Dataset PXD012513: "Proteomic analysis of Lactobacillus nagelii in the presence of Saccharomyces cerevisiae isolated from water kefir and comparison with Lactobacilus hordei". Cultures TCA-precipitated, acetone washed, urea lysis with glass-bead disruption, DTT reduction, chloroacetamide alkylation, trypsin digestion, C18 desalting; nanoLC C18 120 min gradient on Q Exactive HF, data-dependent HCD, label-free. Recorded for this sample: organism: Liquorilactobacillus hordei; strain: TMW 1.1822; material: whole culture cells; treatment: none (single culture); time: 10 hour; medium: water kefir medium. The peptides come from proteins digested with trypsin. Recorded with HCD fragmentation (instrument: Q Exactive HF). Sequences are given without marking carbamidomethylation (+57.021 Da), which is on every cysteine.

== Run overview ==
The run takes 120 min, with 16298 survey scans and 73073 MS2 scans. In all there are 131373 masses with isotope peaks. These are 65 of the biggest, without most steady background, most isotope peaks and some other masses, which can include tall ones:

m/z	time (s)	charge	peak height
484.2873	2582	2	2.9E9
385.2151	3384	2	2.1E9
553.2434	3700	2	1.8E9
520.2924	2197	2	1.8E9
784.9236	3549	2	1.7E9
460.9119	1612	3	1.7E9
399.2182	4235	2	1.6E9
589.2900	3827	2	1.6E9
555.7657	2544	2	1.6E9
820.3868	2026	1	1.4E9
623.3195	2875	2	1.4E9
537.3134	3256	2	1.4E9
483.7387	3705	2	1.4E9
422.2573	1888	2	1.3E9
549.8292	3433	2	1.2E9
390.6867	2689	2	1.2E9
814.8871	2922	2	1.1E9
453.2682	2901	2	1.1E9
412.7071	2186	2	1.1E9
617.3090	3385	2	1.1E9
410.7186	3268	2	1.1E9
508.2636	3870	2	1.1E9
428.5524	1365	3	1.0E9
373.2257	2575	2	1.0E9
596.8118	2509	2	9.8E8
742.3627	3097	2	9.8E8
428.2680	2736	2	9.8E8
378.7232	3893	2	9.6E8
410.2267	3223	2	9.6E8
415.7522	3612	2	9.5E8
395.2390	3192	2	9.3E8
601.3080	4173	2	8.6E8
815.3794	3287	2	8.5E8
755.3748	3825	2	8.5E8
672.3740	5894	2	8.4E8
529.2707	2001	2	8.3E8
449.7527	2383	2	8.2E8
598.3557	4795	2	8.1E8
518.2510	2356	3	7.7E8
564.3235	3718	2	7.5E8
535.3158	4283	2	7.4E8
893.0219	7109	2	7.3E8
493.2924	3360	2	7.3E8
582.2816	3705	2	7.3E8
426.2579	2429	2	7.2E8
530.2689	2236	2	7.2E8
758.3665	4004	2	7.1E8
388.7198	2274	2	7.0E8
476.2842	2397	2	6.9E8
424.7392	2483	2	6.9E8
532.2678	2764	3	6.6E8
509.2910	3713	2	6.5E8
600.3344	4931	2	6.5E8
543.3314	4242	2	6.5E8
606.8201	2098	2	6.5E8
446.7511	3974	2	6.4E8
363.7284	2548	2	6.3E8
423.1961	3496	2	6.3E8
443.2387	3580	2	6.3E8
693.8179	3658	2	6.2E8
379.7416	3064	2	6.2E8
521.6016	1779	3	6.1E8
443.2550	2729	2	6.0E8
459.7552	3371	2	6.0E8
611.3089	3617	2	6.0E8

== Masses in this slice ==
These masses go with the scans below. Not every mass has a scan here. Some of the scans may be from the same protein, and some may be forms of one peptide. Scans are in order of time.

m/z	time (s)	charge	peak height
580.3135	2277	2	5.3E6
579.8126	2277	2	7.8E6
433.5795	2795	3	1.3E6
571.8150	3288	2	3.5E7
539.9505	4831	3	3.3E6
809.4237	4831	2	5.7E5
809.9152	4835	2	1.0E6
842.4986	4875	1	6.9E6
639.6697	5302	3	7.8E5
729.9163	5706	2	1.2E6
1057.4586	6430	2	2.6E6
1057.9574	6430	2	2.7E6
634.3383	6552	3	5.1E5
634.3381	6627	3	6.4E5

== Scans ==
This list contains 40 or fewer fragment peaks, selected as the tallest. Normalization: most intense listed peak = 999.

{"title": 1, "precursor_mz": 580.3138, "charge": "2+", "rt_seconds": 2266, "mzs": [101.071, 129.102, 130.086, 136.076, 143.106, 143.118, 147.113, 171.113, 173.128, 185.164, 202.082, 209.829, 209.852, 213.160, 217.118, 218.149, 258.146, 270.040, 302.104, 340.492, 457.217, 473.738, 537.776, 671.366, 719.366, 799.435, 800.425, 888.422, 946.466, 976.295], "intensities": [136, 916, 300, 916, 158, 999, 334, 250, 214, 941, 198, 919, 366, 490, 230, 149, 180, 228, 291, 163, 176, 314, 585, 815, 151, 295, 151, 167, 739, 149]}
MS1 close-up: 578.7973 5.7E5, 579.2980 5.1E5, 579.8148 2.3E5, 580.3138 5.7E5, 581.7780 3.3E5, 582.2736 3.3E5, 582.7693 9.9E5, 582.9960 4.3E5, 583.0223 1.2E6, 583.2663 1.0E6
Identified fragments: 185.164 a2, 129.102 y1-H2O, 671.366 y7, 946.466 y9, 213.160 b2, 147.113 y1, 473.738 y9++, 130.086 y1-NH3, 799.435 y8, 218.149 y2, 101.071 immonium Q
Peptide: IVM(ox)QGGPELAK picked at isotope +1
Confidence: 0.99
Protein: Fe-S cluster assembly ATPase SufC (BSQ49_06985, A0A3Q8CXP5, Liquorilactobacillus hordei)

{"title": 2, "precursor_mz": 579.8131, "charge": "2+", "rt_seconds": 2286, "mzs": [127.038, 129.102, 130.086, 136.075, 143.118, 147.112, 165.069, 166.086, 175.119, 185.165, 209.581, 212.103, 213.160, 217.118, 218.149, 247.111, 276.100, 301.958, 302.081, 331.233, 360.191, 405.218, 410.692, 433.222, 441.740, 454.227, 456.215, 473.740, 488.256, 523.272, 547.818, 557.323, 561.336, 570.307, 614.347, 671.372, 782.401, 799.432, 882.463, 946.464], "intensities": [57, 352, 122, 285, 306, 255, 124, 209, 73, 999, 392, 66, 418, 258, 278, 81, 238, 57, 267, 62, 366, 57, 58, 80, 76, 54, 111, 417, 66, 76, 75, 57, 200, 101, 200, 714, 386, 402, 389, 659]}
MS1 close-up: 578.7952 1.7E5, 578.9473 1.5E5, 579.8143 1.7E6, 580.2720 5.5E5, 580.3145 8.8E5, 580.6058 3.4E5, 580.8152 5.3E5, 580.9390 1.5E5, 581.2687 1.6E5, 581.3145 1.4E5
Identified fragments: 185.165 a2, 671.372 y7, 946.464 y9, 213.160 b2, 473.740 y9++, 799.432 y8, 882.463 y9-CH4SO, 782.401 y8-NH3, 360.191 b3, 129.102 y1-H2O, 218.149 y2, 147.112 y1, 276.100 int M(ox)Q, 614.347 y6, 130.086 y1-NH3, 247.111 int VM(ox), 441.740 y9-CH4SO++, 523.272 y10++, 212.103 int GGP, 488.256 b4, 331.233 y3, 557.323 y5
Peptide: IVM(ox)QGGPELAK
Confidence: 0.99
Protein: Fe-S cluster assembly ATPase SufC (BSQ49_06985, A0A3Q8CXP5, Liquorilactobacillus hordei)

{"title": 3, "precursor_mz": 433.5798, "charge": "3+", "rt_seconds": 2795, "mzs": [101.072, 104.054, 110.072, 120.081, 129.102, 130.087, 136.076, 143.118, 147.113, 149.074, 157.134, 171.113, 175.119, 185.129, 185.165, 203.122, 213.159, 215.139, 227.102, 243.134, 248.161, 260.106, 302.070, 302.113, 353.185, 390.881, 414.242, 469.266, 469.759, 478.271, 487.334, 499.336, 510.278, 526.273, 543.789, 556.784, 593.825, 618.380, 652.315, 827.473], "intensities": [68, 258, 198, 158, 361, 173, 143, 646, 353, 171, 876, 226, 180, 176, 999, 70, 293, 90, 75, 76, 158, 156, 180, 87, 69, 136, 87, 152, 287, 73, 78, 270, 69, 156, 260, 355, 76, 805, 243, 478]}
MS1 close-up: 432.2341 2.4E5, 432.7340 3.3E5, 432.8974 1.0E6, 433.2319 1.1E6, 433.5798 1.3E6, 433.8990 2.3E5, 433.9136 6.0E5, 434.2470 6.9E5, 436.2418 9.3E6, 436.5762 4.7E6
Identified fragments: 185.165 a2, 827.473 y8, 213.159 b2, 469.759 y9-NH3++, 543.789 y10++, 104.054 immonium M, 175.119 y1, 469.266 y9-H2O++, 414.242 y8++, 487.334 y4, 478.271 y9++, 101.072 immonium Q
Peptide: IVMQGGPELAKR
Confidence: 0.90
Protein: Fe-S cluster assembly ATPase SufC (BSQ49_06985, A0A3Q8CXP5, Liquorilactobacillus hordei)

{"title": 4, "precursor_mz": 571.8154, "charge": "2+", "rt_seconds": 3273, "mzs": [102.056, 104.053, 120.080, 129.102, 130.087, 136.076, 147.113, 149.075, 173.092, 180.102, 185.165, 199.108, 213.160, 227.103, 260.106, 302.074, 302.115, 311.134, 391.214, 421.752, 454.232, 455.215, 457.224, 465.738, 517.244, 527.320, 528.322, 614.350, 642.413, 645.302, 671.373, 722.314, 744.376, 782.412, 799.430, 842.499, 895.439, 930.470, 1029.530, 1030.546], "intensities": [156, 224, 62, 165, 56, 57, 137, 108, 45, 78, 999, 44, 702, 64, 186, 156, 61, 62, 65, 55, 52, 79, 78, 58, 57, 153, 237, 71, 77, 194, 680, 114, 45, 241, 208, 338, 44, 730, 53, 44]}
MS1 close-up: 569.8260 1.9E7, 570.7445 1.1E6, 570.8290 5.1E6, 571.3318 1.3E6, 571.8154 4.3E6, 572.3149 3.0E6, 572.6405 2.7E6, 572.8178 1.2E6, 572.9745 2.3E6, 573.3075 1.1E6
Relative to scan 2, this peptide measures about 16.00 Da lighter. The peaks in common include that scan's b2, y1, y6, y7 and y8. Moved by the same mass, divided by the ion's charge: that scan's y9 to 930.470, y9++ to 465.738.
Identified fragments: 185.165 a2, 930.470 y9, 213.160 b2, 671.373 y7, 104.053 immonium M, 799.430 y8, 260.106 int MQ, 129.102 y1-H2O, 102.056 immonium E, 147.113 y1, 457.224 y9-NH3++, 614.350 y6, 391.214 y8-H2O++, 227.103 int PE, 465.738 y9++, 130.087 y1-NH3, 1029.530 y10, 199.108 int PE-CO
Peptide: IVMQGGPELAK
Confidence: 0.99
Protein: Fe-S cluster assembly ATPase SufC (BSQ49_06985, A0A3Q8CXP5, Liquorilactobacillus hordei)
Probable second peptide in the scan: IM(ox)QGAQVEPEIDLKK, 3+, precursor 572.31. Ions: 517.244 b5, 645.302 b6, 744.376 b7, 842.499 y7

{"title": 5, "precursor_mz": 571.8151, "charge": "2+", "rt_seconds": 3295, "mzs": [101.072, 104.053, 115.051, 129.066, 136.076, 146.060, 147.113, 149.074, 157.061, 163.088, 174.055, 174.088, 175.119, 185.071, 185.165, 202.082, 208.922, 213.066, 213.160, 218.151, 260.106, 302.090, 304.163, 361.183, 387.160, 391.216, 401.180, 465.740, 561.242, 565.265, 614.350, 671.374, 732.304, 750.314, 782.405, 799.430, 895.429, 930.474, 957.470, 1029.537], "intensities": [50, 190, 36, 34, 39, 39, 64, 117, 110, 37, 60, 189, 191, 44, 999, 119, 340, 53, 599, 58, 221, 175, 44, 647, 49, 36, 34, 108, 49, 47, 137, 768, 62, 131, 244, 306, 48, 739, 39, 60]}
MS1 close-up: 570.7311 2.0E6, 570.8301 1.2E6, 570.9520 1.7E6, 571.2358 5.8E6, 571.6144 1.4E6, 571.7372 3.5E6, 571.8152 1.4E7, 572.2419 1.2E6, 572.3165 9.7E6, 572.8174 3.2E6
The same precursor as scan 4 and at about the same time. The peaks in common include scan 4's b2, y1, y6, y7, y8, y9, y9++ and y10.
Identified fragments: 185.165 a2, 671.374 y7, 930.474 y9, 213.160 b2, 799.430 y8, 782.405 y8-NH3, 260.106 int MQ, 104.053 immonium M, 614.350 y6, 465.740 y9++, 147.113 y1, 1029.537 y10, 218.151 y2, 101.072 immonium Q, 115.051 int GG, 391.216 y8-H2O++
Peptide: IVMQGGPELAK
Confidence: 0.99
Protein: Fe-S cluster assembly ATPase SufC (BSQ49_06985, A0A3Q8CXP5, Liquorilactobacillus hordei)

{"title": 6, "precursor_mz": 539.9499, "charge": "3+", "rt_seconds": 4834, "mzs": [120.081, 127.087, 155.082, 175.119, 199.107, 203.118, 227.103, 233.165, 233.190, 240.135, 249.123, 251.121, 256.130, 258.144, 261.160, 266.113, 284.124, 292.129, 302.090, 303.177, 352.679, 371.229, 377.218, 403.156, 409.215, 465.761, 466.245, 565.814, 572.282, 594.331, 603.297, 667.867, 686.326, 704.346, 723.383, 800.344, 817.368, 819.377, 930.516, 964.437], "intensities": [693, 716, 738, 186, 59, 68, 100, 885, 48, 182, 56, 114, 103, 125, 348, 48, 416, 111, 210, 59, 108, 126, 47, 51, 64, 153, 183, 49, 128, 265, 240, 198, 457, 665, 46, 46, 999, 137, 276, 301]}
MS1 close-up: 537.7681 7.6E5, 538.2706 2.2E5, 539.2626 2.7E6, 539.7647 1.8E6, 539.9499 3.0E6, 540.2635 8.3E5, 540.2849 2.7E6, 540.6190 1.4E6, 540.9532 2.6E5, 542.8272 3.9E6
Identified fragments: 155.082 b2, 127.087 a2, 120.081 immonium F, 704.346 y5, 686.326 y5-H2O, 284.124 b3, 930.516 y7, 594.331 y10++, 603.297 y4, 667.867 y11++, 175.119 y1, 466.245 y3, 240.135 int GSL-H2O, 465.761 y7++, 371.229 int GSLI, 258.144 int GSL, 292.129 int YQ, 352.679 y5++, 256.130 a3, 227.103 int PE, 409.215 y6++, 303.177 y2, 199.107 int PE-CO, 565.814 y9++, 266.113 b3-H2O, 723.383 y12-H2O++
Peptide: GPEFGSLIITHYQR
Confidence: 0.99
Protein: Fe-S cluster assembly ATPase SufC (BSQ49_06985, A0A3Q8CXP5, Liquorilactobacillus hordei)

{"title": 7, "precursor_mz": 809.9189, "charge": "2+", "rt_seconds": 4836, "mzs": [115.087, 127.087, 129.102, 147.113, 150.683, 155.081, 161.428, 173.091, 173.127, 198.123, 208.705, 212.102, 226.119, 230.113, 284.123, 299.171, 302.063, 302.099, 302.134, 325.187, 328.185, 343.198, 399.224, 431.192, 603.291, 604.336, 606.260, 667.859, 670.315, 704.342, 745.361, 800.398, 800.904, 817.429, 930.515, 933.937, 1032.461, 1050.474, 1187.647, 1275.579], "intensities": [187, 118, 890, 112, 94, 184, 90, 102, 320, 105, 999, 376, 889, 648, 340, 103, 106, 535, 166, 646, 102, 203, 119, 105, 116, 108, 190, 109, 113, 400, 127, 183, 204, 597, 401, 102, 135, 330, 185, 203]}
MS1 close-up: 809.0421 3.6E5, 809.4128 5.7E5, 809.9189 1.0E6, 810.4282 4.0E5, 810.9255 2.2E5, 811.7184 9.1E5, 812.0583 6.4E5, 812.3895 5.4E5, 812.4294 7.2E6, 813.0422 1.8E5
Identified fragments: 817.429 y6, 930.515 y7, 704.342 y5, 284.123 b3, 800.904 precursor-NH3++, 1187.647 y10, 155.081 b2, 800.398 y6-NH3, 127.087 a2, 603.291 y4, 670.315 b7-H2O, 667.859 y11++, 431.192 b4
Peptide: GPEFGSLIITHYQR picked at isotope +1
Confidence: 0.99
Protein: Fe-S cluster assembly ATPase SufC (BSQ49_06985, A0A3Q8CXP5, Liquorilactobacillus hordei)

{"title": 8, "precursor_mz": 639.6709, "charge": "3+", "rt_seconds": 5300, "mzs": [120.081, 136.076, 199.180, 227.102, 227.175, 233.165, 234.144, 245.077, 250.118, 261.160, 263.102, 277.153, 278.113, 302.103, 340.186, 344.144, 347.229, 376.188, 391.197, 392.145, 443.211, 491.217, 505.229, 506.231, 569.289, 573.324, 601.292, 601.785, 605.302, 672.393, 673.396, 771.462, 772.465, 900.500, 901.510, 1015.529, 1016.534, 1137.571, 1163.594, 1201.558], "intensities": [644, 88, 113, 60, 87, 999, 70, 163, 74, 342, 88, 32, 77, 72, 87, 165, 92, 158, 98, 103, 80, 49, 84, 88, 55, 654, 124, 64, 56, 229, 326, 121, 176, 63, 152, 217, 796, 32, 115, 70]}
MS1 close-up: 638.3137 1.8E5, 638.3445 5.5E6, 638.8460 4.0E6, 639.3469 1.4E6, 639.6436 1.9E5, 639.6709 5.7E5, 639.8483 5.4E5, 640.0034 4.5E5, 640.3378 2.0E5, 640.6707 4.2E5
Identified fragments: 261.160 y3, 601.292 y11++, 199.180 a2, 136.076 immonium Y, 227.175 b2, 278.113 y5++, 1201.558 y11, 569.289 y11-CH4SO++, 1137.571 y11-CH4SO
Peptide: LLNYIVPDVVHVM(ox)M(ox)GGK
Confidence: 0.90
Protein: Fe-S cluster assembly ATPase SufC (BSQ49_06985, A0A3Q8CXP5, Liquorilactobacillus hordei)
Probable second peptide in the scan: LFDEVVPELSK, 2+, precursor 638.34. Ions: 234.144 y2, 347.229 y3, 376.188 b3, 505.229 b4, 573.324 y5, 672.393 y6, 771.462 y7, 900.500 y8, 1015.529 y9

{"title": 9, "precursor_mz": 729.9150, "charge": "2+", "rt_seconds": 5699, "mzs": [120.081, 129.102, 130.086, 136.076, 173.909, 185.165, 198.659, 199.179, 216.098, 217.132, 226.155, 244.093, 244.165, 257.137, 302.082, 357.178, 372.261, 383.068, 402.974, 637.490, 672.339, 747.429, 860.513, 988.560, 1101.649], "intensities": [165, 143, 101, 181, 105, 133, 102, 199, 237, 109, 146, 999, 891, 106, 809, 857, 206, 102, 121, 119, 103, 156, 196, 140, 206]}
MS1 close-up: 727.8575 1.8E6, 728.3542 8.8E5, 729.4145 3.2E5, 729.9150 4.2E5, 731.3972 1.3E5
Identified fragments: 244.093 b2, 244.165 y2, 357.178 b3, 216.098 a2, 1101.649 y9, 372.261 y3, 860.513 y7, 747.429 y6, 226.155 y2-H2O, 129.102 y1-H2O, 988.560 y8, 130.086 y1-NH3
Peptide: NEILQLMMIKPK picked at isotope +1
Confidence: 0.99
Protein: Fe-S cluster assembly ATPase SufC (BSQ49_06985, A0A3Q8CXP5, Liquorilactobacillus hordei)

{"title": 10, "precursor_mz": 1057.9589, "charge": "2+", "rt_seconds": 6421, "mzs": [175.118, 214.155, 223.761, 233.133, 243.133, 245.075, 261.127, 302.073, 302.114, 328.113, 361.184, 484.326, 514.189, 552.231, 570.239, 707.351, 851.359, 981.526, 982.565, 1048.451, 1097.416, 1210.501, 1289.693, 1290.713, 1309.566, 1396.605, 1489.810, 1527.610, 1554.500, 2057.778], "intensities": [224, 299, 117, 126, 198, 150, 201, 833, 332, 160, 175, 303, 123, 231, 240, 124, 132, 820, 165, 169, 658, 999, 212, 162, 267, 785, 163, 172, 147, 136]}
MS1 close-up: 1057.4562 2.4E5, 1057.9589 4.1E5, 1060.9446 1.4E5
Identified fragments: 1210.501 y10, 1396.605 y12, 1097.416 y9, 214.155 a2, 1309.566 y11, 570.239 b5-NH3, 175.118 y1, 361.184 y3, 1048.451 precursor-H2O++, 245.075 int DE, 851.359 y7
Peptide: QLDETMSVLDMTEEMADR picked at isotope +1
Confidence: 0.90
Protein: Fe-S cluster assembly ATPase SufC (BSQ49_06985, A0A3Q8CXP5, Liquorilactobacillus hordei)

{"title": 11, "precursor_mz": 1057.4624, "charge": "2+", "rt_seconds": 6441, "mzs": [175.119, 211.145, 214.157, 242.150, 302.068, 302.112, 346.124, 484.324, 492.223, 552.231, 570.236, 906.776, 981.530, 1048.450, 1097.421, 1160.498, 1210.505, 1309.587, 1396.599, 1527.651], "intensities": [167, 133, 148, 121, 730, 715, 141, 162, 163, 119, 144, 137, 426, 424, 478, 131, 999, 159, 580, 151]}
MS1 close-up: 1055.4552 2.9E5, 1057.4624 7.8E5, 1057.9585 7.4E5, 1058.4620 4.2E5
Identified fragments: 1210.505 y10, 1396.599 y12, 1097.421 y9, 1048.450 precursor-H2O++, 175.119 y1, 492.223 y4, 1309.587 y11, 1527.651 y13, 214.157 a2, 570.236 b5-NH3, 346.124 int DET, 242.150 b2
Peptide: QLDETMSVLDMTEEMADR
Confidence: 0.90
Protein: Fe-S cluster assembly ATPase SufC (BSQ49_06985, A0A3Q8CXP5, Liquorilactobacillus hordei)

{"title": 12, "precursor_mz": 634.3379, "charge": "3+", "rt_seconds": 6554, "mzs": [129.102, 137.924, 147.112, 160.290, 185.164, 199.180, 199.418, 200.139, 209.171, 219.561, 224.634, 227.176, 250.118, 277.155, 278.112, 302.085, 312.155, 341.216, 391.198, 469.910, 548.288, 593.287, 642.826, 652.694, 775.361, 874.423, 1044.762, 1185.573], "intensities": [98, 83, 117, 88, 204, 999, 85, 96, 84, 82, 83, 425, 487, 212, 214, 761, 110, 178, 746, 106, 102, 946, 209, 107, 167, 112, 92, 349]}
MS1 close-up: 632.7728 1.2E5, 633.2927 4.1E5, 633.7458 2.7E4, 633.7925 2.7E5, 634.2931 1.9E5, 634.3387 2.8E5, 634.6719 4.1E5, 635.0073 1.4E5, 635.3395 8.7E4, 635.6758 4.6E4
Identified fragments: 199.180 a2, 593.287 y11++, 391.198 int LNY, 250.118 int NY-CO, 227.176 b2, 1185.573 y11, 278.112 int NY, 277.155 int YI, 642.826 y12++, 341.216 b3, 775.361 y7, 147.112 y1, 874.423 y8, 312.155 int VPD, 129.102 y1-H2O
Peptide: LLNYIVPDVVHVM(ox)MGGK
Confidence: 0.45
Competing matches: LLNYIVPDVVHVMM(ox)GGK (confidence 0.40)
Localization is not certain.
Protein: Fe-S cluster assembly ATPase SufC (BSQ49_06985, A0A3Q8CXP5, Liquorilactobacillus hordei)

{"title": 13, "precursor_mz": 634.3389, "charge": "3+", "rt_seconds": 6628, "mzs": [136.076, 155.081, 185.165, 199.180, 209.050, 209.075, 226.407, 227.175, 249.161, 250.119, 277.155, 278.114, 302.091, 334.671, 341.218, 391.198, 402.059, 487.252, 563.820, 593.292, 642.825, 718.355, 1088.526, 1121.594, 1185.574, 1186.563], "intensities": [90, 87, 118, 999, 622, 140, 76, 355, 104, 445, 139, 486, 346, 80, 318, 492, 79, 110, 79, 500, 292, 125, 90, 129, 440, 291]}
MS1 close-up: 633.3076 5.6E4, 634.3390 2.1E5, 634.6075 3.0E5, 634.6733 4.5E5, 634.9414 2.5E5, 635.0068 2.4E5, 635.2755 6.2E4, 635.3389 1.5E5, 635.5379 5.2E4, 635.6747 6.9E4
Identified fragments: 199.180 a2, 593.292 y11++, 391.198 int LNY, 278.114 int NY, 250.119 int NY-CO, 1185.574 y11, 227.175 b2, 341.218 b3, 642.825 y12++, 277.155 int YI, 487.252 y9++, 249.161 int YI-CO, 1088.526 y10, 136.076 immonium Y
Peptide: LLNYIVPDVVHVM(ox)MGGK
Confidence: 0.50
Competing matches: LLNYIVPDVVHVMM(ox)GGK (confidence 0.40)
Localization is not certain.
Protein: Fe-S cluster assembly ATPase SufC (BSQ49_06985, A0A3Q8CXP5, Liquorilactobacillus hordei)

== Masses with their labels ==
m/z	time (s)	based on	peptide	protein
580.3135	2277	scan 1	IVM(ox)QGGPELAK picked at isotope +1	Fe-S cluster assembly ATPase SufC (A0A3Q8CXP5)
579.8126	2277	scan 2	IVM(ox)QGGPELAK	Fe-S cluster assembly ATPase SufC (A0A3Q8CXP5)
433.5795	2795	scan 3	IVMQGGPELAKR	Fe-S cluster assembly ATPase SufC (A0A3Q8CXP5)
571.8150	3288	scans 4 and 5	IVMQGGPELAK	Fe-S cluster assembly ATPase SufC (A0A3Q8CXP5)
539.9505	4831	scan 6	GPEFGSLIITHYQR	Fe-S cluster assembly ATPase SufC (A0A3Q8CXP5)
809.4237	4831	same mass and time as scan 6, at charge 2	GPEFGSLIITHYQR	Fe-S cluster assembly ATPase SufC (A0A3Q8CXP5)
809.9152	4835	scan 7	GPEFGSLIITHYQR picked at isotope +1	Fe-S cluster assembly ATPase SufC (A0A3Q8CXP5)
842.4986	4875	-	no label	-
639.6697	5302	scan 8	LLNYIVPDVVHVM(ox)M(ox)GGK	Fe-S cluster assembly ATPase SufC (A0A3Q8CXP5)
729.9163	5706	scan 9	NEILQLMMIKPK picked at isotope +1	Fe-S cluster assembly ATPase SufC (A0A3Q8CXP5)
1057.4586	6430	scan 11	QLDETMSVLDMTEEMADR	Fe-S cluster assembly ATPase SufC (A0A3Q8CXP5)
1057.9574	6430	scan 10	QLDETMSVLDMTEEMADR picked at isotope +1	Fe-S cluster assembly ATPase SufC (A0A3Q8CXP5)
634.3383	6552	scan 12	LLNYIVPDVVHVM(ox)MGGK (site uncertain)	Fe-S cluster assembly ATPase SufC (A0A3Q8CXP5)
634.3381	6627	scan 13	LLNYIVPDVVHVM(ox)MGGK (site uncertain)	Fe-S cluster assembly ATPase SufC (A0A3Q8CXP5)

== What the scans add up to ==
- Scans 1, 2, 3, 4, 5, 6, 7, 8, 9, 10, 11, 12 and 13: 6 peptides of Fe-S cluster assembly ATPase SufC (BSQ49_06985, A0A3Q8CXP5, Liquorilactobacillus hordei). These scans cover residues 123-140, 154-165 and 193-235 of its 259 residues.